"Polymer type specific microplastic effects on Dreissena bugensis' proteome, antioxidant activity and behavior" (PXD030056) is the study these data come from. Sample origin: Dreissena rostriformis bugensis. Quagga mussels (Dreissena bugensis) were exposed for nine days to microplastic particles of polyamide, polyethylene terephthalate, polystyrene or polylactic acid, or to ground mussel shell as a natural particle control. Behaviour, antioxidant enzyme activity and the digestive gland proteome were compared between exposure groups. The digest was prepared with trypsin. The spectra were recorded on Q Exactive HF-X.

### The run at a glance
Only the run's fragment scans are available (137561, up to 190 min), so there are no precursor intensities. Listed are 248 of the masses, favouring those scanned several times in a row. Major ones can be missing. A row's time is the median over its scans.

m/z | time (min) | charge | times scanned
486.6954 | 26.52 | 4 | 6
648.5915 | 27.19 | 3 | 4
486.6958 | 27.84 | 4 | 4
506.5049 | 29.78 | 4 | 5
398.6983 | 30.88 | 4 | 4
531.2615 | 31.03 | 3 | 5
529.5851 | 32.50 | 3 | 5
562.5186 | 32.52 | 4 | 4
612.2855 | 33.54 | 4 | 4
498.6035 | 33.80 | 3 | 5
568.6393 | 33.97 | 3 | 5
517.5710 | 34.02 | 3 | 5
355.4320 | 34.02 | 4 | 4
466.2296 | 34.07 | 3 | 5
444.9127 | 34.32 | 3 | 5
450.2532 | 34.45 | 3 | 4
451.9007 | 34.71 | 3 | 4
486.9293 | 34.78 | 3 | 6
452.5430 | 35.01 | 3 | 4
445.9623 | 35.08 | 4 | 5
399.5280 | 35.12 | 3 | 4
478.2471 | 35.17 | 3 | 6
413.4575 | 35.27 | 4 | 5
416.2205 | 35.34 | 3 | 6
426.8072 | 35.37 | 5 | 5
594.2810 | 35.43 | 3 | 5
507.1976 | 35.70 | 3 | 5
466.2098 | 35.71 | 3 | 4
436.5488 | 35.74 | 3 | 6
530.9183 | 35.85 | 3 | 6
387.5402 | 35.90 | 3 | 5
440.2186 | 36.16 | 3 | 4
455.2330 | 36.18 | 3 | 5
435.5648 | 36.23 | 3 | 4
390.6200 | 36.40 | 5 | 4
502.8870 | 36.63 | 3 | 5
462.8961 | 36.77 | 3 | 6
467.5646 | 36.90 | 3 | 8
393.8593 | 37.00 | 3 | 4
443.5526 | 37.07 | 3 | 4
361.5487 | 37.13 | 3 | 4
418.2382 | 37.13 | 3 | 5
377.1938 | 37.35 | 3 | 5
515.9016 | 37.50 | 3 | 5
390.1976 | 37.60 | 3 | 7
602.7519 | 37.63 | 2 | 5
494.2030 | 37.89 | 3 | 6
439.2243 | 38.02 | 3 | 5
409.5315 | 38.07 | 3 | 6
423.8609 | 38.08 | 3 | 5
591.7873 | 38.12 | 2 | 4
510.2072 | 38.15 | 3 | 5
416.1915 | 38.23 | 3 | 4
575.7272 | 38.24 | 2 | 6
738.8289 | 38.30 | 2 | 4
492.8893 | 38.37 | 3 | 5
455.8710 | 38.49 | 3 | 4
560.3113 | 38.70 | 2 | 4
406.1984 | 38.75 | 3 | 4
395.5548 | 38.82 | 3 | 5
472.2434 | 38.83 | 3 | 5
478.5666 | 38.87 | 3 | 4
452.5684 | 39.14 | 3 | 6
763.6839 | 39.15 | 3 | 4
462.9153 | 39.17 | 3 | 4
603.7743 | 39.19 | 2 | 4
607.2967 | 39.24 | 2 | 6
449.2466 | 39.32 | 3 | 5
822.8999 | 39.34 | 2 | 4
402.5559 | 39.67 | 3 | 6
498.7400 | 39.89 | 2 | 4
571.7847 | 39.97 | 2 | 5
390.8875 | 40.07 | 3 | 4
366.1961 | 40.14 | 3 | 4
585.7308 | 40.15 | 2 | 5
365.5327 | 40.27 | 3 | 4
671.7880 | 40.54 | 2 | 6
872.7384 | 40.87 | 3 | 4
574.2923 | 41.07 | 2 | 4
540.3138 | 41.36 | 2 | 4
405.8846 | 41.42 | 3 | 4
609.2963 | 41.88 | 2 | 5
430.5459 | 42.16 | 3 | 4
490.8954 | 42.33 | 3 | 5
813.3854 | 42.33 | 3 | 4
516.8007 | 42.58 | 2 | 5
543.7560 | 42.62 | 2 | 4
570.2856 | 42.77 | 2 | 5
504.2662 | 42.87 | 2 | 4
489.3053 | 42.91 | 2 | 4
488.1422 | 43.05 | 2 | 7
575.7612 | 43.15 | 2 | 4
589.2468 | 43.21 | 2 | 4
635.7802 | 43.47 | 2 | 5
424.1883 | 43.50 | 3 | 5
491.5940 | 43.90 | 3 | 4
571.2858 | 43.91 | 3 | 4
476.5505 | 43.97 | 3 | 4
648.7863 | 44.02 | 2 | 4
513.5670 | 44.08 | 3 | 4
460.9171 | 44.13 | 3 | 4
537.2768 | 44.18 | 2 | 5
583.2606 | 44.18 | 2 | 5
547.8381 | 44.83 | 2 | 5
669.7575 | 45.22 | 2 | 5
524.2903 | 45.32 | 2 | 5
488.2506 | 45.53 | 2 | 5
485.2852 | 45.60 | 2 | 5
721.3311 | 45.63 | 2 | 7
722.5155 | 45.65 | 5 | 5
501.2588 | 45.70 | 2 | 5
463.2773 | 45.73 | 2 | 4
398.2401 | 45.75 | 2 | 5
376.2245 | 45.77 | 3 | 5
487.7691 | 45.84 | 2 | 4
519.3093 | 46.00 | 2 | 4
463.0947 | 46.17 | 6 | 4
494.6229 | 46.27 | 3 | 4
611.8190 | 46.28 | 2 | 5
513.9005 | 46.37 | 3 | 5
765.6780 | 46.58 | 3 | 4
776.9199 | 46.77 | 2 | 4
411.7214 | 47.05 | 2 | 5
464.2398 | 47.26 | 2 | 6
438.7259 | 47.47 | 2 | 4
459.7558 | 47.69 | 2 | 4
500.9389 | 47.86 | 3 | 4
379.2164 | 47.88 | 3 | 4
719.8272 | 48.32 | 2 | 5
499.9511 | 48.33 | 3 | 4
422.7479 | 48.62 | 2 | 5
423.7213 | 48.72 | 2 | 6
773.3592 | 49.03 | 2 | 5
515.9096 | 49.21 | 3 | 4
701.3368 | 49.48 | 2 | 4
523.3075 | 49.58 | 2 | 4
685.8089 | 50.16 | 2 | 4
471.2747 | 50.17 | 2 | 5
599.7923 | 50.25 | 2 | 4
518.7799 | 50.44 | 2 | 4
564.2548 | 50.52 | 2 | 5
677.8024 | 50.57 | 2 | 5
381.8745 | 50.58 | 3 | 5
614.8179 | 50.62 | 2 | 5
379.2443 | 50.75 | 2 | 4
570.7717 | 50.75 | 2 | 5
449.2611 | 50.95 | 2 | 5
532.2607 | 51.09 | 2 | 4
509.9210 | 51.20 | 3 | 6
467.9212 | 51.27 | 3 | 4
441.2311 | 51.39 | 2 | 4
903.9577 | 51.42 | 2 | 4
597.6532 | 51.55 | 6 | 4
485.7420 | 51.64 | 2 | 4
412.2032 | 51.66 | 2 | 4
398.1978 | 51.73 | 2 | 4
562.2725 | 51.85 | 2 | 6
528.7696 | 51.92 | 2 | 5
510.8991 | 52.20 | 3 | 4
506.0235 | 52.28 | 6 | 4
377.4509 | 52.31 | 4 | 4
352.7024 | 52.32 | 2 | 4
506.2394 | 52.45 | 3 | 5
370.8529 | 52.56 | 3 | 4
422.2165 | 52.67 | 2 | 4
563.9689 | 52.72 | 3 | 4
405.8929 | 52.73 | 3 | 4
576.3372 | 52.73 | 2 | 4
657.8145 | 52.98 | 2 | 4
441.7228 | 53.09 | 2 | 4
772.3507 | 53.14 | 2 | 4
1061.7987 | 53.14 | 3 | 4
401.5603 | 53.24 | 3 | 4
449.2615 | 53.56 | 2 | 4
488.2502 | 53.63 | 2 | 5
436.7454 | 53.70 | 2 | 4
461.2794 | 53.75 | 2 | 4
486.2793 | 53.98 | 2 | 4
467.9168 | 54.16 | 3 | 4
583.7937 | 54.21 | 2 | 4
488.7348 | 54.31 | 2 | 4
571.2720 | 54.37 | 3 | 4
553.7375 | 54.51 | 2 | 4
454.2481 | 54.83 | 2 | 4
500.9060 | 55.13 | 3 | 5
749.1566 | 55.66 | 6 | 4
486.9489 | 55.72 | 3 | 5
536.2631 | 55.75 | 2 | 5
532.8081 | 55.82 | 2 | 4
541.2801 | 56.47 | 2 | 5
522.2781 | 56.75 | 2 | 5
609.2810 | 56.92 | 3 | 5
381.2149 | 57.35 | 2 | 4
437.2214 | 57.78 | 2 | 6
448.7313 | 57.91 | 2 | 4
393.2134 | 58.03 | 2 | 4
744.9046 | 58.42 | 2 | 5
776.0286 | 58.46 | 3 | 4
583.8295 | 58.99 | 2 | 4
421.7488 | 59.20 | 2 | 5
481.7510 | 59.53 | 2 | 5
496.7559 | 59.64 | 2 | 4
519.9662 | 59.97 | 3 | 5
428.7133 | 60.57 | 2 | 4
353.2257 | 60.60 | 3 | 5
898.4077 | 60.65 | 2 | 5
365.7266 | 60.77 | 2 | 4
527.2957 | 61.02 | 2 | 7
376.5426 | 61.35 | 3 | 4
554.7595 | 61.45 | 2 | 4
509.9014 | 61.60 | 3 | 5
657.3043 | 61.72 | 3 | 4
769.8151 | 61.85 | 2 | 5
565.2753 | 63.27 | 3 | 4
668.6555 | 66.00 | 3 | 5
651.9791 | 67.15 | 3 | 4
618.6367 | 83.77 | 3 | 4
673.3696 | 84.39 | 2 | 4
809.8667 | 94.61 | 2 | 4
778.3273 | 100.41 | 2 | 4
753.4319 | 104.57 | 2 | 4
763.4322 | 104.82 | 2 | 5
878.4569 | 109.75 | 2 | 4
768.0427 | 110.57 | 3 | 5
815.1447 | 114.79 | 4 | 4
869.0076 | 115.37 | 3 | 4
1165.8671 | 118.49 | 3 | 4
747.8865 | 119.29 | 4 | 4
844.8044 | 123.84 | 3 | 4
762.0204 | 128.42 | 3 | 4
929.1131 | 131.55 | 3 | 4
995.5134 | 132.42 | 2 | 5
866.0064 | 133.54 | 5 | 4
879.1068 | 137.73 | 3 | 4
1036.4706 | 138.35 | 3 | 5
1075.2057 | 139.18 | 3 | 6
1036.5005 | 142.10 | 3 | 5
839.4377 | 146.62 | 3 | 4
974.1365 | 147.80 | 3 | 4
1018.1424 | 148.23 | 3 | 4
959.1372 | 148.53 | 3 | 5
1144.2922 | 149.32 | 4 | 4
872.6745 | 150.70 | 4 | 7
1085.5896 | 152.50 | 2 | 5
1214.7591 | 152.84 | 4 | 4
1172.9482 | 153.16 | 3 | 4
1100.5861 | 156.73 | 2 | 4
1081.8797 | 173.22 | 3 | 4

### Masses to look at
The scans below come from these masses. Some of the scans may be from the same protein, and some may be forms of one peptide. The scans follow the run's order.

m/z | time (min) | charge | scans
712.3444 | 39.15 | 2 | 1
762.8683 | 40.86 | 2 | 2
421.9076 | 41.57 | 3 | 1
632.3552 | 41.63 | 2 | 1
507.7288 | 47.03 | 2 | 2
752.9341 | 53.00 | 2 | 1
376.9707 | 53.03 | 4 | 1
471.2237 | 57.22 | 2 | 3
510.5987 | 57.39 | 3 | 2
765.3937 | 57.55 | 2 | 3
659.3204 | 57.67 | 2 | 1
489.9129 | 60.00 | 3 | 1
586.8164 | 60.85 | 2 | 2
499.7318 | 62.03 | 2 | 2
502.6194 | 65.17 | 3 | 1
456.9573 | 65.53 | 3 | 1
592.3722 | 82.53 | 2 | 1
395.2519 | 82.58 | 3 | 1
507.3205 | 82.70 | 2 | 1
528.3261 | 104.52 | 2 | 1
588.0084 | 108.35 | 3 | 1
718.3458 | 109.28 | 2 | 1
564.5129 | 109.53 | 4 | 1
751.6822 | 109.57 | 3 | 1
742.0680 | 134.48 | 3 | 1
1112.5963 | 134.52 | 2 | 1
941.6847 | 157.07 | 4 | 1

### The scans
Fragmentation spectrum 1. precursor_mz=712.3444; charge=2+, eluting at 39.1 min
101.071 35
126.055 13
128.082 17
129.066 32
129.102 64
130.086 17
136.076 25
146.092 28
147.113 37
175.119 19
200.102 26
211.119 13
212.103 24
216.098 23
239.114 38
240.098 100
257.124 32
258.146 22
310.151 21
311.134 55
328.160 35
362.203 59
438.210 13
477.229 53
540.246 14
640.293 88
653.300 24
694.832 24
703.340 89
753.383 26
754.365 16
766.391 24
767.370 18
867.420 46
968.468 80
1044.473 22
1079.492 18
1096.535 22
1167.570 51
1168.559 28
Proposed peptides:
- QQAQTNIYDSQK, firm, 99%
Protein: Uncharacterized protein (DPMN_074710, A0A9D3YKC3, Dreissena polymorpha)
Ions assigned: 101.071 (a1) | 129.102 (y1-H2O) | 130.086 (y1-NH3) | 136.076 (imm Y) | 147.113 (y1) | 200.102 (internal QA) | 216.098 (internal TN) | 239.114 (b2-H2O) | 240.098 (b2-NH3) | 257.124 (b2) | 258.146 (y2-NH3) | 310.151 (b3-H2O) | 311.134 (b3-NH3) | 328.160 (b3) | 362.203 (y3) | 438.210 (b4-H2O) | 477.229 (y4) | 540.246 (b5-NH3) | 640.293 (y5) | 653.300 (b6-H2O) | 703.340 (precursor-H2O 2+) | 753.383 (y6) | 766.391 (b7-H2O) | 767.370 (b7-NH3) | 867.420 (y7) | 968.468 (y8) | 1044.473 (b9-H2O) | 1079.492 (y9-NH3) | 1096.535 (y9) | 1167.570 (y10)

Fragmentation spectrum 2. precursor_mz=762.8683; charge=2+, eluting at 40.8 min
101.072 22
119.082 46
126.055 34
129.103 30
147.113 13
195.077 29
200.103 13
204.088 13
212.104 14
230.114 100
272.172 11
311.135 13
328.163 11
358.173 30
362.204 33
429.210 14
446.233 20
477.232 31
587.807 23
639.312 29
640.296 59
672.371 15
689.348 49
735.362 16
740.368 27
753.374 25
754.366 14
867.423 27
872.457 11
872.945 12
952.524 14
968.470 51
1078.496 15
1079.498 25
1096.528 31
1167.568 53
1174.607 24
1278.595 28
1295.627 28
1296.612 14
Compared with scan 1, this peptide measures about 101.05 Da heavier. The peaks in common include that scan's y3, y4, y5, y6, y7, y8, y9 and y10. Moved by the same mass: scan 1's b2 to 358.173 (b3 here), b3 to 429.210 (b4 here).
Proposed peptides:
- TQQAQTNIYDSQK, firm, 99%
Protein: Uncharacterized protein (DPMN_074710, A0A9D3YKC3, Dreissena polymorpha)
Ions assigned: 101.072 (imm Q) | 129.103 (y1-H2O) | 147.113 (y1) | 200.103 (internal QA) | 212.104 (b2-H2O) | 230.114 (b2) | 328.163 (internal QQA) | 358.173 (b3) | 362.204 (y3) | 429.210 (b4) | 477.232 (y4) | 639.312 (y11-H2O 2+) | 640.296 (y5) | 735.362 (y6-H2O) | 753.374 (y6) | 867.423 (y7) | 968.470 (y8) | 1079.498 (y9-NH3) | 1096.528 (y9) | 1167.568 (y10) | 1278.595 (y11-NH3) | 1295.627 (y11)

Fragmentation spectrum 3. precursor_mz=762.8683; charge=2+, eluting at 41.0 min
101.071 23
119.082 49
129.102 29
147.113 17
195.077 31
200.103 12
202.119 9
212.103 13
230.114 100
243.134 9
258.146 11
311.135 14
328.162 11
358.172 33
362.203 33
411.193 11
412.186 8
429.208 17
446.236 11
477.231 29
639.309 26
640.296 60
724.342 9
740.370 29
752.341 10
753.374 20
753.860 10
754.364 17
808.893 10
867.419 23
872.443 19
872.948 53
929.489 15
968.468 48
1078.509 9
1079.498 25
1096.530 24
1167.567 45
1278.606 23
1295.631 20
Same precursor as scan 2 and at about the same time. Shared peaks include scan 2's y4, y5, y6, y7, y8, y9, y10 and y11.
Proposed peptides:
- TQQAQTNIYDSQK, firm, 99%
Protein: Uncharacterized protein (DPMN_074710, A0A9D3YKC3, Dreissena polymorpha)
Ions assigned: 101.071 (imm Q) | 129.102 (y1-H2O) | 147.113 (y1) | 200.103 (internal QA) | 202.119 (a2) | 212.103 (b2-H2O) | 230.114 (b2) | 258.146 (y2-NH3) | 328.162 (internal QQA) | 358.172 (b3) | 362.203 (y3) | 412.186 (b4-NH3) | 429.208 (b4) | 477.231 (y4) | 639.309 (y11-H2O 2+) | 640.296 (y5) | 753.374 (y6) | 753.860 (precursor-H2O 2+) | 754.364 (precursor-H2O 2+ 13C) | 867.419 (y7) | 968.468 (y8) | 1078.509 (y9-H2O) | 1079.498 (y9-NH3) | 1096.530 (y9) | 1167.567 (y10) | 1278.606 (y11-NH3) | 1295.631 (y11)

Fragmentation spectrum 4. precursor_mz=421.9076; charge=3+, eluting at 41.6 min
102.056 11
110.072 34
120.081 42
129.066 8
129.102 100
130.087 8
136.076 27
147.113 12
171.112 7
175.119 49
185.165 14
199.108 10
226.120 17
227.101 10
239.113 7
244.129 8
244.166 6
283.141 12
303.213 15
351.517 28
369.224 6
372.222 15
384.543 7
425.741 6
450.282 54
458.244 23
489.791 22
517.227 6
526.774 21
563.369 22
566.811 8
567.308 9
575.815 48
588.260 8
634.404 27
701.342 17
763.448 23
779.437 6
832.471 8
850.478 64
Proposed peptides:
- IGDKSEAIFKR, firm, 99%
Protein: Ornithine aminotransferase (DPMN_067559, A0A9D3YVH1, Dreissena polymorpha)
Ions assigned: 102.056 (imm E) | 120.081 (imm F) | 171.112 (b2) | 175.119 (y1) | 199.108 (b4-NH3 2+) | 244.129 (internal DK) | 303.213 (y2) | 425.741 (y7 2+) | 450.282 (y3) | 489.791 (y8 2+) | 563.369 (y4) | 566.811 (y10-H2O 2+) | 567.308 (y10-H2O 2+ 13C) | 575.815 (y10 2+) | 634.404 (y5) | 701.342 (b7) | 763.448 (y6) | 832.471 (y7-H2O) | 850.478 (y7)

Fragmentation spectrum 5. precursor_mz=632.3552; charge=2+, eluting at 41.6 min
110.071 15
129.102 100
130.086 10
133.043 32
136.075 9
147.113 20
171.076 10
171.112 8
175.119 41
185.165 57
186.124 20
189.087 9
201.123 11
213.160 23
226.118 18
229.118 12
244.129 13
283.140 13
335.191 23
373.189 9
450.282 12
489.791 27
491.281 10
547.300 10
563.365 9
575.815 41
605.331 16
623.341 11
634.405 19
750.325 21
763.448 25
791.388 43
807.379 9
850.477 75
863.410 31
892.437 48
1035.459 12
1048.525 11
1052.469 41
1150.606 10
The same neutral mass as scan 4, at another charge and at about the same time. Recurring here: that scan's y1, y3, y4, y5, y6, y7, y8 2+ and y10 2+.
Proposed peptides:
- IGDKSEAIFKR, firm, 99%
Protein: Ornithine aminotransferase (DPMN_067559, A0A9D3YVH1, Dreissena polymorpha)
Ions assigned: 171.112 (b2) | 175.119 (y1) | 450.282 (y3) | 489.791 (y8 2+) | 547.300 (y9 2+) | 563.365 (y4) | 575.815 (y10 2+) | 623.341 (precursor-H2O 2+) | 634.405 (y5) | 763.448 (y6) | 850.477 (y7) | 1150.606 (y10)

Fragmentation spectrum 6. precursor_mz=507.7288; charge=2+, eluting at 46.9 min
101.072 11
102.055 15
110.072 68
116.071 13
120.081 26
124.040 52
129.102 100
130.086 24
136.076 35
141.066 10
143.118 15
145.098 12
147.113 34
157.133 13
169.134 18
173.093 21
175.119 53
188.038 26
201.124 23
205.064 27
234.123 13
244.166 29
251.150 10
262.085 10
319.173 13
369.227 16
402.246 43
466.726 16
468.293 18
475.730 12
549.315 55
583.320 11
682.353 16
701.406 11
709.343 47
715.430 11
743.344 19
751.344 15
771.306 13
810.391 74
Proposed peptides:
- GM[+15.9949]TC[+57.0215]FGAVR, firm, 99%
Protein: Uncharacterized protein (DPMN_074710, A0A9D3YKC3, Dreissena polymorpha)
Ions assigned: 120.081 (imm F) | 141.066 (b2-CH4SO) | 175.119 (y1) | 205.064 (b2) | 402.246 (y4) | 475.730 (precursor-CH4SO 2+) | 549.315 (y5) | 709.343 (y6) | 810.391 (y7)

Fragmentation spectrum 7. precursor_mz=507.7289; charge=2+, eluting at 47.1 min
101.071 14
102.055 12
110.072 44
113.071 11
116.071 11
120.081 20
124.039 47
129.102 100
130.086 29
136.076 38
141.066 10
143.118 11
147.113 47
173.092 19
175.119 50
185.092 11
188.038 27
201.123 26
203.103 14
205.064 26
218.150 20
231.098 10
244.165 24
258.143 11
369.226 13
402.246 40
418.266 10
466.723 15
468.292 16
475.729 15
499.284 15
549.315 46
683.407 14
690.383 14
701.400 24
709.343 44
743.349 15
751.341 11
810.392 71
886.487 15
The same precursor as scan 6 and at about the same time. The peaks in common include scan 6's b2, y1, y4, y5, y6 and y7.
Proposed peptides:
- GM[+15.9949]TC[+57.0215]FGAVR, firm, 99%
Protein: Uncharacterized protein (DPMN_074710, A0A9D3YKC3, Dreissena polymorpha)
Ions assigned: 120.081 (imm F) | 141.066 (b2-CH4SO) | 175.119 (y1) | 205.064 (b2) | 402.246 (y4) | 475.729 (precursor-CH4SO 2+) | 549.315 (y5) | 709.343 (y6) | 810.392 (y7)

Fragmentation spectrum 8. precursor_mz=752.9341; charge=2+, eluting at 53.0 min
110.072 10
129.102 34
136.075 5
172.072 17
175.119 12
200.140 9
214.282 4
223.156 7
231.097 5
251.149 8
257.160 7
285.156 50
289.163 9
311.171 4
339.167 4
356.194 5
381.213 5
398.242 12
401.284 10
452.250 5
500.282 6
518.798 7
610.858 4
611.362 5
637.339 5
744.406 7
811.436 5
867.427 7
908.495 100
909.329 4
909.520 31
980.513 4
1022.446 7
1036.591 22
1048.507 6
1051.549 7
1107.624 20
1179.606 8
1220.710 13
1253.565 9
Proposed peptides:
- NGLLAKPTHGDIIR, firm, 99%
Protein: Ornithine aminotransferase (DPMN_067559, A0A9D3YVH1, Dreissena polymorpha)
Ions assigned: 110.072 (imm H) | 172.072 (b2) | 175.119 (y1) | 200.140 (internal AK) | 257.160 (a3) | 285.156 (b3) | 381.213 (b4-NH3) | 398.242 (b4) | 401.284 (y3) | 452.250 (b5-NH3) | 518.798 (y9 2+) | 610.858 (y11 2+) | 611.362 (y11 2+ 13C) | 811.436 (y7) | 908.495 (y8) | 1036.591 (y9) | 1107.624 (y10) | 1220.710 (y11)

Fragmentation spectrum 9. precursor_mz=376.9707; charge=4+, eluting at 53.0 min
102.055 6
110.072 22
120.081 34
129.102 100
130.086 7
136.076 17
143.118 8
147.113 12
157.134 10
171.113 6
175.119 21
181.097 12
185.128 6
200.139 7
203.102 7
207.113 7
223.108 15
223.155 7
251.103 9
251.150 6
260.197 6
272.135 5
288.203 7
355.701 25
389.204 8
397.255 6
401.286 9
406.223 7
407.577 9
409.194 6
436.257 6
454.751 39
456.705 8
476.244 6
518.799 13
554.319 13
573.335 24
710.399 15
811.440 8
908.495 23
The same neutral mass as scan 8, at another charge and at about the same time. Recurring here: that scan's y1, y3, y7, y8 and y9 2+.
Proposed peptides:
- NGLLAKPTHGDIIR, firm, 99%
Protein: Ornithine aminotransferase (DPMN_067559, A0A9D3YVH1, Dreissena polymorpha)
Ions assigned: 110.072 (imm H) | 143.118 (internal GL-CO) | 157.134 (internal LA-CO) | 171.113 (internal GL) | 175.119 (y1) | 185.128 (internal LA) | 200.139 (internal AK) | 288.203 (y2) | 355.701 (y6 2+) | 401.286 (y3) | 406.223 (y7 2+) | 407.577 (y11 3+) | 454.751 (y8 2+) | 518.799 (y9 2+) | 554.319 (y10 2+) | 573.335 (y5) | 710.399 (y6) | 811.440 (y7) | 908.495 (y8)

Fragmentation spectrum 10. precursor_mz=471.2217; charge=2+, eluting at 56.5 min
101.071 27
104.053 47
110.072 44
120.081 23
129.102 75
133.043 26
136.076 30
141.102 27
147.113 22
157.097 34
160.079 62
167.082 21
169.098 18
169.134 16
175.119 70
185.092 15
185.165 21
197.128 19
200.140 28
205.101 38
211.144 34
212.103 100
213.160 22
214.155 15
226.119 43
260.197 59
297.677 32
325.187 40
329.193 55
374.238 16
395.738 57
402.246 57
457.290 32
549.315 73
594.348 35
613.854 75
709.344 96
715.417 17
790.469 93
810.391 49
Compared with scan 6, the neutral mass is about 73.01 Da lighter. Recurring here: scan 6's y1, y4, y5, y6 and y7.
Proposed peptides:
- MTC[+57.0215]FGAVR, firm, 99%
Protein: Uncharacterized protein (DPMN_074710, A0A9D3YKC3, Dreissena polymorpha)
Ions assigned: 104.053 (imm M) | 120.081 (imm F) | 133.043 (imm C(cam)) | 175.119 (y1) | 205.101 (a2) | 402.246 (y4) | 549.315 (y5) | 709.344 (y6) | 810.391 (y7)

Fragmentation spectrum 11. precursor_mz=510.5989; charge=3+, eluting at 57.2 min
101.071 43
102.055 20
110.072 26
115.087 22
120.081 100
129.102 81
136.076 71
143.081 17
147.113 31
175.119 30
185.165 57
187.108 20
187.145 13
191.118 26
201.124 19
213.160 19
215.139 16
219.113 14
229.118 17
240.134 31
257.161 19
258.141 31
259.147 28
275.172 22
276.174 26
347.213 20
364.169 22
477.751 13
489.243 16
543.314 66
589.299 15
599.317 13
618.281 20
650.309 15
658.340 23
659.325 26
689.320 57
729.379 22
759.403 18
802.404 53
Proposed peptides:
- VLEEEKLAENAER, firm, 99%
Protein: Ornithine aminotransferase (DPMN_067559, A0A9D3YVH1, Dreissena polymorpha)
Ions assigned: 102.055 (imm E) | 175.119 (y1) | 185.165 (a2) | 213.160 (b2) | 489.243 (y4) | 618.281 (y5) | 650.309 (y11-H2O 2+) | 659.325 (y11 2+) | 689.320 (y6) | 802.404 (y7)

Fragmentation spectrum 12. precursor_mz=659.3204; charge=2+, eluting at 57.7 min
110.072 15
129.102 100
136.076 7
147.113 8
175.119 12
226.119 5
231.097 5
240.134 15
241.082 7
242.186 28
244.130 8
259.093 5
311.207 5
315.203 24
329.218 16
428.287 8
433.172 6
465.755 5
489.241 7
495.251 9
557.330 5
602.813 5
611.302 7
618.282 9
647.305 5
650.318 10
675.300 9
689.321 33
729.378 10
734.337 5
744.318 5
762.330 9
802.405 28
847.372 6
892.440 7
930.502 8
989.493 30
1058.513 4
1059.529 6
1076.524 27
Against scan 11, this peptide measures about 212.15 Da lighter. Recurring here: scan 11's y1, y4, y5, y6 and y7.
Proposed peptides:
- EEEKLAENAER, firm, 99%
Protein: Ornithine aminotransferase (DPMN_067559, A0A9D3YVH1, Dreissena polymorpha)
Ions assigned: 175.119 (y1) | 231.097 (a2) | 241.082 (b2-H2O) | 259.093 (b2) | 465.755 (y8 2+) | 489.241 (y4) | 611.302 (b5-H2O) | 618.282 (y5) | 650.318 (precursor-H2O 2+) | 689.321 (y6) | 802.405 (y7) | 930.502 (y8) | 1059.529 (y9)

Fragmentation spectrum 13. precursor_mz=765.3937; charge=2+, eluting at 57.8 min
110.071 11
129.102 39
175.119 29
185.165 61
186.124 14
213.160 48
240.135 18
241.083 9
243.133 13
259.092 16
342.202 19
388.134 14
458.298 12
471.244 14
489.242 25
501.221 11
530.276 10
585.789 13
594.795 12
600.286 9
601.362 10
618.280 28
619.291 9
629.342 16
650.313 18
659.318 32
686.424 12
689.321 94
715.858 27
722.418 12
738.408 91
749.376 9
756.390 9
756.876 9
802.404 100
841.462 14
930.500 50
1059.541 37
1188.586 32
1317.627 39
The same neutral mass as scan 11, at another charge. The peaks in common include scan 11's b2, y1, y4, y5, y6, y7 and y11 2+.
Proposed peptides:
- VLEEEKLAENAER, firm, 99%
Protein: Ornithine aminotransferase (DPMN_067559, A0A9D3YVH1, Dreissena polymorpha)
Ions assigned: 175.119 (y1) | 185.165 (a2) | 213.160 (b2) | 241.083 (internal EE-H2O) | 243.133 (internal LE) | 259.092 (internal EE) | 342.202 (b3) | 388.134 (internal EEE) | 471.244 (b4) | 489.242 (y4) | 501.221 (internal LEEE) | 530.276 (y9 2+) | 585.789 (y10-H2O 2+) | 594.795 (y10 2+) | 600.286 (b5) | 618.280 (y5) | 650.313 (y11-H2O 2+) | 659.318 (y11 2+) | 689.321 (y6) | 715.858 (y12 2+) | 756.390 (precursor-H2O 2+) | 756.876 (precursor-NH3 2+) | 802.404 (y7) | 841.462 (b7) | 930.500 (y8) | 1059.541 (y9) | 1188.586 (y10) | 1317.627 (y11)

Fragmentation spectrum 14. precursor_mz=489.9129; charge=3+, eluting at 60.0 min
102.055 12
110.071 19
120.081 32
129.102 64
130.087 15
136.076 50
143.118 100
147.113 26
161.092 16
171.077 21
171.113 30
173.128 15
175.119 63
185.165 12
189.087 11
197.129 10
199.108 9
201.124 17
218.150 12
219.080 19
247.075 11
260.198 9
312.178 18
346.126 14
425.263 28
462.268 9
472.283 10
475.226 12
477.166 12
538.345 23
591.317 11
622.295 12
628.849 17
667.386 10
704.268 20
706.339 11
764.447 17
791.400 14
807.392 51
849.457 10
Proposed peptides:
- DMVKDDPELLHR, firm, 99%
Protein: Alpha-1,3-mannosyl-glycoprotein 2-beta-N-acetylglucosaminyltransferase (DPMN_181185, A0A9D4I3J0, Dreissena polymorpha)
Ions assigned: 102.055 (imm E) | 110.071 (imm H) | 175.119 (y1) | 219.080 (a2) | 247.075 (b2) | 312.178 (y2) | 425.263 (y3) | 538.345 (y4) | 667.386 (y5) | 764.447 (y6)

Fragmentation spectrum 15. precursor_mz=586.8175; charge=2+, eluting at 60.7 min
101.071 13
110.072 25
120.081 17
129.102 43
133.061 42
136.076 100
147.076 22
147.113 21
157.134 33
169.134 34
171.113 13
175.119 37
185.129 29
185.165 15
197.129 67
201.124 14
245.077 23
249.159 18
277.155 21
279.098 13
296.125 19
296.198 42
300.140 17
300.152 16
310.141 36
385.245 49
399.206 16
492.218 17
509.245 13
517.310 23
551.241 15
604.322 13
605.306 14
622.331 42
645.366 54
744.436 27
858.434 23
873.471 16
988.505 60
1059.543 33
Proposed peptides:
- IADEVQTGLAR, firm, 99%
Protein: Ornithine aminotransferase (DPMN_067559, A0A9D3YVH1, Dreissena polymorpha)
Ions assigned: 101.071 (imm Q) | 157.134 (a2) | 175.119 (y1) | 185.129 (b2) | 300.152 (b3) | 517.310 (y5) | 645.366 (y6) | 744.436 (y7) | 873.471 (y8) | 988.505 (y9) | 1059.543 (y10)

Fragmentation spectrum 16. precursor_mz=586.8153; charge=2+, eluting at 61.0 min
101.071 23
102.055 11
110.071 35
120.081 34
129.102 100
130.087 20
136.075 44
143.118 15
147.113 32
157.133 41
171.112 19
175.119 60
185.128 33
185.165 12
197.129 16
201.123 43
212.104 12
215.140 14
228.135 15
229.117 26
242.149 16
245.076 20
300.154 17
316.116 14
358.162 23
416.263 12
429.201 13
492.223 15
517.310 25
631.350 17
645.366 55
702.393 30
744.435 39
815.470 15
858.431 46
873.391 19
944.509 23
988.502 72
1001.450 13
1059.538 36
Same precursor as scan 15 and at about the same time. Recurring here: that scan's b2, b3, y1, y5, y6, y7, y9 and y10.
Proposed peptides:
- IADEVQTGLAR, firm, 99%
Protein: Ornithine aminotransferase (DPMN_067559, A0A9D3YVH1, Dreissena polymorpha)
Ions assigned: 101.071 (imm Q) | 102.055 (imm E) | 157.133 (a2) | 175.119 (y1) | 185.128 (b2) | 242.149 (internal GLA) | 300.154 (b3) | 316.116 (internal ADE) | 416.263 (y4) | 429.201 (b4) | 517.310 (y5) | 645.366 (y6) | 744.435 (y7) | 988.502 (y9) | 1059.538 (y10)

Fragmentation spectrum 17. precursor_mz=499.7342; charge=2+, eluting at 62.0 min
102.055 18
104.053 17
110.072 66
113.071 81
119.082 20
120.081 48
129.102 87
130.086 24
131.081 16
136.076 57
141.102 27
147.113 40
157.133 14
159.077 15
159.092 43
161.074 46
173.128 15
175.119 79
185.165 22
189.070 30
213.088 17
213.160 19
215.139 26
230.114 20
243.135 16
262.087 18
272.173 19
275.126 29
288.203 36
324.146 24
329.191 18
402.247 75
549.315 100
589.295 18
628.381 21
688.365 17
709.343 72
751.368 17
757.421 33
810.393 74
Compared with scan 6, the neutral mass is about 15.99 Da lighter. Shared peaks include that scan's y1, y4, y5, y6 and y7. Shifted by that mass: that scan's b2 to 189.070.
Proposed peptides:
- GMTC[+57.0215]FGAVR, good, 90%
Protein: Uncharacterized protein (DPMN_074710, A0A9D3YKC3, Dreissena polymorpha)
Ions assigned: 104.053 (imm M) | 120.081 (imm F) | 161.074 (a2) | 175.119 (y1) | 189.070 (b2) | 402.247 (y4) | 549.315 (y5) | 709.343 (y6) | 810.393 (y7)

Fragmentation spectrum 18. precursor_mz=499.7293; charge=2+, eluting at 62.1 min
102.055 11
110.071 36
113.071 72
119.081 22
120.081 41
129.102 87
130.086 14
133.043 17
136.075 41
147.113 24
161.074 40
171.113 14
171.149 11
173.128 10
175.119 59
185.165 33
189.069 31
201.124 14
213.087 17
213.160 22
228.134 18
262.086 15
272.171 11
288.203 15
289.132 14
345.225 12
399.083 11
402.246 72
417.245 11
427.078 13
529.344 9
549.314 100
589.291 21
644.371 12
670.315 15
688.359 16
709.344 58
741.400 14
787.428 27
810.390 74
The same precursor as scan 17 and at about the same time. Shared peaks include scan 17's b2, y1, y4, y5, y6 and y7.
Proposed peptides:
- GMTC[+57.0215]FGAVR, firm, 99%
Protein: Uncharacterized protein (DPMN_074710, A0A9D3YKC3, Dreissena polymorpha)
Ions assigned: 120.081 (imm F) | 133.043 (imm C(cam)) | 161.074 (a2) | 171.113 (internal AV) | 175.119 (y1) | 189.069 (b2) | 228.134 (internal GAV) | 262.086 (internal TC[+57.0215]) | 345.225 (y3) | 402.246 (y4) | 549.314 (y5) | 709.344 (y6) | 810.390 (y7)

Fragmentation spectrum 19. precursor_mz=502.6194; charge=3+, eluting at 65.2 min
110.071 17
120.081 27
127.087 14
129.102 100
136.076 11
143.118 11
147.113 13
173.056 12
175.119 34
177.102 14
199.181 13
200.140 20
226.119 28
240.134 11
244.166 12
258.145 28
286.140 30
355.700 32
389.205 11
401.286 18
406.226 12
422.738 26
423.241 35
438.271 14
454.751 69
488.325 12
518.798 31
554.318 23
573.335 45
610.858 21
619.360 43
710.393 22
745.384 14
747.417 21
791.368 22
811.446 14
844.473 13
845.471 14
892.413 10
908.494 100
Compared with scan 9, the neutral mass is about 0.98 Da heavier. The peaks in common include that scan's y6, y6 2+, y7, y7 2+, y8, y8 2+, y9 2+ and y10 2+.
Proposed peptides:
- N[+0.9840]GLLAKPTHGDIIR, firm, 98%
Protein: Ornithine aminotransferase (DPMN_067559, A0A9D3YVH1, Dreissena polymorpha)
Ions assigned: 110.071 (imm H) | 173.056 (b2) | 175.119 (y1) | 200.140 (internal AK) | 258.145 (a3) | 286.140 (b3) | 355.700 (y6 2+) | 401.286 (y3) | 406.226 (y7 2+) | 454.751 (y8 2+) | 518.798 (y9 2+) | 554.318 (y10 2+) | 573.335 (y5) | 610.858 (y11 2+) | 710.393 (y6) | 811.446 (y7) | 908.494 (y8)

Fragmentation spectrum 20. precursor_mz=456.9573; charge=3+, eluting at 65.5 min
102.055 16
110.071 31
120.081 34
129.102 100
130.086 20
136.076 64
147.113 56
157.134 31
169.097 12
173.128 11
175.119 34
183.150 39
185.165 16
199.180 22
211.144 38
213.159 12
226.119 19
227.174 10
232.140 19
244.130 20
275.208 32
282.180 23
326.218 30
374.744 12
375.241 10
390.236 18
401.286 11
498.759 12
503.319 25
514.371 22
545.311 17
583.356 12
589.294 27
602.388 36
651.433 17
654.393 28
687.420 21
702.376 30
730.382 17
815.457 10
Proposed peptides:
- GKGLLNAIVIDKK, firm, 99%
Protein: Ornithine aminotransferase (DPMN_067559, A0A9D3YVH1, Dreissena polymorpha)
Ions assigned: 129.102 (y1-H2O) | 130.086 (y1-NH3) | 147.113 (y1) | 169.097 (b2-NH3) | 226.119 (b3-NH3) | 275.208 (y2) | 375.241 (b8-H2O 2+) | 390.236 (y3) | 503.319 (y4) | 583.356 (b6) | 602.388 (y5) | 654.393 (b7)

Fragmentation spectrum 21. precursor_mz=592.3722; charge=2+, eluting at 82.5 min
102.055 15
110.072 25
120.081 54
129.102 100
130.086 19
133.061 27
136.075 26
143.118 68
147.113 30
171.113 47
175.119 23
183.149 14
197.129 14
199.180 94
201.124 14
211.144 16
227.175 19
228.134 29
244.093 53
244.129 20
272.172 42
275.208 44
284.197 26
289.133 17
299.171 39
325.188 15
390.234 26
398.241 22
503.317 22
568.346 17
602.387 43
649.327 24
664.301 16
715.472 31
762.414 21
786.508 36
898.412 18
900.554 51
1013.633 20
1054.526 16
Compared with scan 20, the neutral mass is about 185.12 Da lighter. The peaks in common include that scan's y1, y2, y3, y4 and y5. Moved by the same mass: that scan's b6 to 398.241 (b4 here).
Proposed peptides:
- GLLNAIVIDKK, firm, 99%
Protein: Ornithine aminotransferase (DPMN_067559, A0A9D3YVH1, Dreissena polymorpha)
Ions assigned: 129.102 (y1-H2O) | 130.086 (y1-NH3) | 143.118 (a2) | 147.113 (y1) | 171.113 (b2) | 275.208 (y2) | 284.197 (b3) | 299.171 (internal LNA) | 390.234 (y3) | 398.241 (b4) | 503.317 (y4) | 602.387 (y5) | 715.472 (y6) | 786.508 (y7) | 900.554 (y8) | 1013.633 (y9)

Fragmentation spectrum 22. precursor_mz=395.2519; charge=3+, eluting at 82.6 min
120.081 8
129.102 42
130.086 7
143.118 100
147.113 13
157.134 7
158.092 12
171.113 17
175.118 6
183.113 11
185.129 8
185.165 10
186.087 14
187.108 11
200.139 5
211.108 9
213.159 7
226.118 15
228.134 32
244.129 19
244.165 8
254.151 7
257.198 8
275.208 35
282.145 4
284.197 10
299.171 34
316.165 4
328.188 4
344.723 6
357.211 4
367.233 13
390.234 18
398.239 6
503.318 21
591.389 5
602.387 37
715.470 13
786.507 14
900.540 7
The same neutral mass as scan 21, in a different charge state and at about the same time. The peaks in common include scan 21's b4, y1, y2, y3, y4, y5, y6 and y7.
Proposed peptides:
- GLLNAIVIDKK, firm, 99%
Protein: Ornithine aminotransferase (DPMN_067559, A0A9D3YVH1, Dreissena polymorpha)
Ions assigned: 129.102 (y1-H2O) | 130.086 (y1-NH3) | 143.118 (a2) | 147.113 (y1) | 157.134 (internal AI-CO) | 158.092 (internal NA-CO) | 171.113 (b2) | 185.129 (internal AI) | 185.165 (internal IV-CO) | 186.087 (internal NA) | 187.108 (y3-NH3 2+) | 200.139 (internal LN-CO) | 213.159 (internal IV) | 228.134 (internal LN) | 244.129 (internal DK) | 257.198 (y2-H2O) | 275.208 (y2) | 284.197 (b3) | 299.171 (internal LNA) | 328.188 (internal VID) | 357.211 (internal IDK) | 390.234 (y3) | 398.239 (b4) | 503.318 (y4) | 602.387 (y5) | 715.470 (y6) | 786.507 (y7)

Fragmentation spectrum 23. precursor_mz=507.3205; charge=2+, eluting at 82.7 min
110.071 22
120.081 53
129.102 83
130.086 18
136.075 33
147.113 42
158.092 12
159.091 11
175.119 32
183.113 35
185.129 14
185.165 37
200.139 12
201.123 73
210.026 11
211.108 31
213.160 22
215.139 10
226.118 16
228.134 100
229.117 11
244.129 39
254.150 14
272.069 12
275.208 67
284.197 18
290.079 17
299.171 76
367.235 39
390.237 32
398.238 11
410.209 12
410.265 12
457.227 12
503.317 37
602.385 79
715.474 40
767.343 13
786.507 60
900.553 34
Against scan 21, the neutral mass is about 170.10 Da lighter. The peaks in common include scan 21's y1, y2, y3, y4, y5, y6, y7 and y8. Moved by the same mass: that scan's b4 to 228.134 (b2 here).
Proposed peptides:
- LNAIVIDKK, firm, 99%
Protein: Ornithine aminotransferase (DPMN_067559, A0A9D3YVH1, Dreissena polymorpha)
Ions assigned: 129.102 (y1-H2O) | 130.086 (y1-NH3) | 147.113 (y1) | 185.129 (internal AI) | 185.165 (internal IV-CO) | 200.139 (a2) | 201.123 (internal ID-CO) | 211.108 (b2-NH3) | 213.160 (internal IV) | 228.134 (b2) | 229.117 (internal ID) | 244.129 (internal DK) | 275.208 (y2) | 284.197 (internal AIV) | 299.171 (b3) | 390.237 (y3) | 398.238 (internal NAIV) | 503.317 (y4) | 602.385 (y5) | 715.474 (y6) | 786.507 (y7) | 900.553 (y8)

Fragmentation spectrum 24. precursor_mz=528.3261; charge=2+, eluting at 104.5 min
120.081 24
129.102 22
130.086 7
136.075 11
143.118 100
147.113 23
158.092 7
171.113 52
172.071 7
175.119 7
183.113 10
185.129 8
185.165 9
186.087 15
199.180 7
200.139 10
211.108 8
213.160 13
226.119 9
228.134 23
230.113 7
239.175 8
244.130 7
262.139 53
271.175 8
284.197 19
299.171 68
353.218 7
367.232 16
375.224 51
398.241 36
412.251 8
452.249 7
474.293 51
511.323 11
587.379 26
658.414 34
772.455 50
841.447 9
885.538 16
Relative to scan 21, the neutral mass is about 128.09 Da lighter. The peaks in common include scan 21's b2, b3, b4 and y1. Moved by the same mass: scan 21's y3 to 262.139 (y2 here), y4 to 375.224 (y3 here), y5 to 474.293 (y4 here), y6 to 587.379 (y5 here), y7 to 658.414 (y6 here).
Proposed peptides:
- GLLNAIVIDK, firm, 99%
Protein: Ornithine aminotransferase (DPMN_067559, A0A9D3YVH1, Dreissena polymorpha)
Ions assigned: 129.102 (y1-H2O) | 130.086 (y1-NH3) | 143.118 (a2) | 147.113 (y1) | 158.092 (internal NA-CO) | 171.113 (b2) | 185.129 (internal AI) | 185.165 (internal IV-CO) | 186.087 (internal NA) | 200.139 (internal LN-CO) | 213.160 (internal IV) | 228.134 (internal LN) | 244.130 (y2-H2O) | 262.139 (y2) | 284.197 (b3) | 299.171 (internal LNA) | 375.224 (y3) | 398.241 (b4) | 452.249 (b5-NH3) | 474.293 (y4) | 587.379 (y5) | 658.414 (y6) | 772.455 (y7) | 885.538 (y8)

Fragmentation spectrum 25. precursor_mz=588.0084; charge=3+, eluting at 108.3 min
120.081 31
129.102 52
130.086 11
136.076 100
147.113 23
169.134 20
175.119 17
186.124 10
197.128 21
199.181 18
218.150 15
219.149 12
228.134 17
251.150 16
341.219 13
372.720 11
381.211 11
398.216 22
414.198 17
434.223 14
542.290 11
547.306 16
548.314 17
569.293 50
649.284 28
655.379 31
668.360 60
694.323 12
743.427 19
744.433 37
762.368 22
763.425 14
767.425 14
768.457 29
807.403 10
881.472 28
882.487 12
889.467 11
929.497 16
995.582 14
Proposed peptides: no reliable match

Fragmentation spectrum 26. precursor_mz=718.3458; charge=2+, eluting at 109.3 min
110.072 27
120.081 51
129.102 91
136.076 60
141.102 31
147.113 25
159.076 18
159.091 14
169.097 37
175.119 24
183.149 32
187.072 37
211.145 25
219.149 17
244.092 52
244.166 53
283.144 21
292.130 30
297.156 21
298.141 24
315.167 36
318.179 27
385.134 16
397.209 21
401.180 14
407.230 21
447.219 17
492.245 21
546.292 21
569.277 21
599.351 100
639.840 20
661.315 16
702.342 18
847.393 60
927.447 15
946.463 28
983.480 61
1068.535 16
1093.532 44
Proposed peptides:
- GEGVFVWDVEGNK, firm, 99%
Protein: Ornithine aminotransferase (DPMN_067559, A0A9D3YVH1, Dreissena polymorpha)
Ions assigned: 120.081 (imm F) | 129.102 (y1-H2O) | 147.113 (y1) | 159.076 (a2) | 159.091 (imm W) | 187.072 (b2) | 244.092 (b3) | 318.179 (y3) | 401.180 (internal VWD) | 447.219 (y4) | 546.292 (y5) | 661.315 (y6) | 847.393 (y7) | 946.463 (y8) | 1093.532 (y9)

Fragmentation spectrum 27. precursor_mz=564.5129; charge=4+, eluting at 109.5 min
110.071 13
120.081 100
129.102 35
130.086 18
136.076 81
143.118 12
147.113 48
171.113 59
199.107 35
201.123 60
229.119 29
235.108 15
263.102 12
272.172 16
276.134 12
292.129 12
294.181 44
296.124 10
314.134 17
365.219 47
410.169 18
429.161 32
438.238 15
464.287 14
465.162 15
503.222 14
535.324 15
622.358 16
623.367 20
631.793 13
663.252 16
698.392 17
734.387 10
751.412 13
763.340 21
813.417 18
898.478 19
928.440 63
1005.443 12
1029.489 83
Proposed peptides:
- FFDFLSAYSAVNQGHC[+57.0215]HPR as its M+2 isotope, good, 85%
Protein: Ornithine aminotransferase (DPMN_067559, A0A9D3YVH1, Dreissena polymorpha)
Ions assigned: 110.071 (imm H) | 120.081 (imm F) | 136.076 (imm Y) | 272.172 (y2) | 410.169 (b3) | 503.222 (y8 2+) | 631.793 (y11 2+) | 763.340 (y6) | 1005.443 (y8)

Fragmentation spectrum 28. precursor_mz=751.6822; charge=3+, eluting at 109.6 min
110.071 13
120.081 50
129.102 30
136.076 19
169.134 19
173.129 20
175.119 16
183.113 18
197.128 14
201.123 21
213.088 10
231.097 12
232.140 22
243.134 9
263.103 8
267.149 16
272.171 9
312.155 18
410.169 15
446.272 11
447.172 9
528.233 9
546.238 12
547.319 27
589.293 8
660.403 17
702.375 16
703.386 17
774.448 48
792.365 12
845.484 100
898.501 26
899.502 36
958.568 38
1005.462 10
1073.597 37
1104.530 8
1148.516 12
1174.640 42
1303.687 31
Proposed peptides:
- FFDFLSAYSAVNQGHC[+57.0215]HPR, good, 90%
Protein: Ornithine aminotransferase (DPMN_067559, A0A9D3YVH1, Dreissena polymorpha)
Ions assigned: 110.071 (imm H) | 120.081 (imm F) | 136.076 (imm Y) | 175.119 (y1) | 267.149 (a2) | 272.171 (y2) | 410.169 (b3) | 792.365 (y14 2+) | 1005.462 (y8) | 1104.530 (y9)

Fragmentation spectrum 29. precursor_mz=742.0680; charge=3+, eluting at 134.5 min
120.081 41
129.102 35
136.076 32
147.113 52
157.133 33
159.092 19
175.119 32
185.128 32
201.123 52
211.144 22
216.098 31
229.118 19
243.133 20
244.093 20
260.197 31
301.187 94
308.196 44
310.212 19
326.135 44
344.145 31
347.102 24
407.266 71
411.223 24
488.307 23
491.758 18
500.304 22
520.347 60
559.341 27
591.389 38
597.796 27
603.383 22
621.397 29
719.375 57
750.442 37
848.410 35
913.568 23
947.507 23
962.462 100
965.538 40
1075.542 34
Proposed peptides:
- LAPPLVITESQLNEC[+57.0215]ADIIK, firm, 99%
Protein: Ornithine aminotransferase (DPMN_067559, A0A9D3YVH1, Dreissena polymorpha)
Ions assigned: 129.102 (y1-H2O) | 147.113 (y1) | 157.133 (a2) | 185.128 (b2) | 260.197 (y2) | 308.196 (internal PPL) | 310.212 (internal PLV) | 347.102 (internal C[+57.0215]AD) | 407.266 (internal PPLV) | 488.307 (y4) | 520.347 (internal PPLVI) | 559.341 (y5) | 591.389 (b6) | 621.397 (internal PPLVIT) | 719.375 (y6) | 848.410 (y7) | 962.462 (y8) | 1075.542 (y9)

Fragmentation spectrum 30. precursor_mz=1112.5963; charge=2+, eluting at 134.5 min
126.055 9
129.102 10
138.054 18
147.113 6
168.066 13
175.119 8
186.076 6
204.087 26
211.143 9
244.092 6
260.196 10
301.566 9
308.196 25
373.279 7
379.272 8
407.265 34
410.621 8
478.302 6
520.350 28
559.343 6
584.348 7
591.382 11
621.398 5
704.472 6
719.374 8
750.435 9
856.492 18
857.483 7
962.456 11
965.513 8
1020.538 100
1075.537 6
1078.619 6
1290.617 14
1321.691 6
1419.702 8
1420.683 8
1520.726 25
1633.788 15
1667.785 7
Same neutral mass as scan 29, at another charge and at about the same time. Shared peaks include that scan's b6, y1, y2, y5, y6, y8 and y9.
Proposed peptides:
- LAPPLVITESQLNEC[+57.0215]ADIIK, firm, 99%
Protein: Ornithine aminotransferase (DPMN_067559, A0A9D3YVH1, Dreissena polymorpha)
Ions assigned: 129.102 (y1-H2O) | 147.113 (y1) | 211.143 (internal PL) | 244.092 (internal NE) | 260.196 (y2) | 308.196 (internal PPL) | 373.279 (y3) | 407.265 (internal PPLV) | 520.350 (internal PPLVI) | 559.343 (y5) | 591.382 (b6) | 621.398 (internal PPLVIT) | 704.472 (b7) | 719.374 (y6) | 962.456 (y8) | 1020.538 (y18 2+) | 1075.537 (y9) | 1290.617 (y11) | 1419.702 (y12) | 1520.726 (y13) | 1633.788 (y14)

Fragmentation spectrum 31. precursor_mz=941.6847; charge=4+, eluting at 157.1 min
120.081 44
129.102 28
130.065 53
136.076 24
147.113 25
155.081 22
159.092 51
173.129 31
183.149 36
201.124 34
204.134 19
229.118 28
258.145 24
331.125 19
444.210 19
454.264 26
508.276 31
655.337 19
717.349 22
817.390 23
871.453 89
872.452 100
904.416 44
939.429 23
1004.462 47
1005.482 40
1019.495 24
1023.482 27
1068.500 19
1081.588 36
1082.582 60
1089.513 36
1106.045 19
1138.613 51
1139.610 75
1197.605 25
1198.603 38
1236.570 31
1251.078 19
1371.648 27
Proposed peptides:
- LSGADLDADEFEEIEELLHEKNENPGDMSFLEK, tentative, 60%
Protein: Vacuole membrane protein 1 (DPMN_008654, A0A9D4RZF7, Dreissena polymorpha), if the peptide is right
Ions assigned: 120.081 (imm F) | 129.102 (y1-H2O) | 147.113 (y1) | 173.129 (a2) | 201.124 (b2) | 258.145 (b3) | 444.210 (b5) | 1023.482 (y9)

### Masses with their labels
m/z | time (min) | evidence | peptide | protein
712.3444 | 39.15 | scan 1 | QQAQTNIYDSQK | Uncharacterized protein (A0A9D3YKC3)
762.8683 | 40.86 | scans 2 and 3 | TQQAQTNIYDSQK | Uncharacterized protein (A0A9D3YKC3)
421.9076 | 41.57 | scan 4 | IGDKSEAIFKR | Ornithine aminotransferase (A0A9D3YVH1)
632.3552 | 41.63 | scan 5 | IGDKSEAIFKR | Ornithine aminotransferase (A0A9D3YVH1)
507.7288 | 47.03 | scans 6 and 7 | GM[+15.9949]TC[+57.0215]FGAVR | Uncharacterized protein (A0A9D3YKC3)
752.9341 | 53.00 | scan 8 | NGLLAKPTHGDIIR | Ornithine aminotransferase (A0A9D3YVH1)
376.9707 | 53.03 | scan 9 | NGLLAKPTHGDIIR | Ornithine aminotransferase (A0A9D3YVH1)
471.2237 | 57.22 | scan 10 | MTC[+57.0215]FGAVR | Uncharacterized protein (A0A9D3YKC3)
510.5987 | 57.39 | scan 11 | VLEEEKLAENAER | Ornithine aminotransferase (A0A9D3YVH1)
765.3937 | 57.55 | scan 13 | VLEEEKLAENAER | Ornithine aminotransferase (A0A9D3YVH1)
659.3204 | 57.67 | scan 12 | EEEKLAENAER | Ornithine aminotransferase (A0A9D3YVH1)
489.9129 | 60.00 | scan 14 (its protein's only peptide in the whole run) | DMVKDDPELLHR | Alpha-1,3-mannosyl-glycoprotein 2-beta-N-acetylglucosaminyltransferase (A0A9D4I3J0) (rests on one peptide)
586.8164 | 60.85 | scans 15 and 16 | IADEVQTGLAR | Ornithine aminotransferase (A0A9D3YVH1)
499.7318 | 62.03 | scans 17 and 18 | GMTC[+57.0215]FGAVR | Uncharacterized protein (A0A9D3YKC3)
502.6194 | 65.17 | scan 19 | N[+0.9840]GLLAKPTHGDIIR | Ornithine aminotransferase (A0A9D3YVH1)
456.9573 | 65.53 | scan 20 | GKGLLNAIVIDKK | Ornithine aminotransferase (A0A9D3YVH1)
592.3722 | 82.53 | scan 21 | GLLNAIVIDKK | Ornithine aminotransferase (A0A9D3YVH1)
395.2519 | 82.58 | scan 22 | GLLNAIVIDKK | Ornithine aminotransferase (A0A9D3YVH1)
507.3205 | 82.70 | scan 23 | LNAIVIDKK | Ornithine aminotransferase (A0A9D3YVH1)
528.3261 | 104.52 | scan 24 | GLLNAIVIDK | Ornithine aminotransferase (A0A9D3YVH1)
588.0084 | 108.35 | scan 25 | no label | -
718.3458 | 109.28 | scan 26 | GEGVFVWDVEGNK | Ornithine aminotransferase (A0A9D3YVH1)
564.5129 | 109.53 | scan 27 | FFDFLSAYSAVNQGHC[+57.0215]HPR as its M+2 isotope | Ornithine aminotransferase (A0A9D3YVH1)
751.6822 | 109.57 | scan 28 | FFDFLSAYSAVNQGHC[+57.0215]HPR | Ornithine aminotransferase (A0A9D3YVH1)
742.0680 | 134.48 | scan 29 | LAPPLVITESQLNEC[+57.0215]ADIIK | Ornithine aminotransferase (A0A9D3YVH1)
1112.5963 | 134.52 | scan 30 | LAPPLVITESQLNEC[+57.0215]ADIIK | Ornithine aminotransferase (A0A9D3YVH1)
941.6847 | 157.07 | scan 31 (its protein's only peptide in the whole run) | LSGADLDADEFEEIEELLHEKNENPGDMSFLEK (uncertain) | Vacuole membrane protein 1 (A0A9D4RZF7), if the peptide is right (rests on one peptide)

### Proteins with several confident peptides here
- Scans 1, 2, 3, 6, 7, 10, 17 and 18: 4 peptides of Uncharacterized protein (DPMN_074710, A0A9D3YKC3, Dreissena polymorpha). These scans cover residues 188-209 of its 253 residues.
- Scans 4, 5, 8, 9, 11, 12, 13, 15, 16, 19, 20, 21, 22, 23, 24, 26, 27, 28, 29 and 30: 12 peptides of Ornithine aminotransferase (DPMN_067559, A0A9D3YVH1, Dreissena polymorpha). These scans cover residues 31-41, 60-91, 256-266, 334-346, 368-380 and 393-426 of its 432 residues.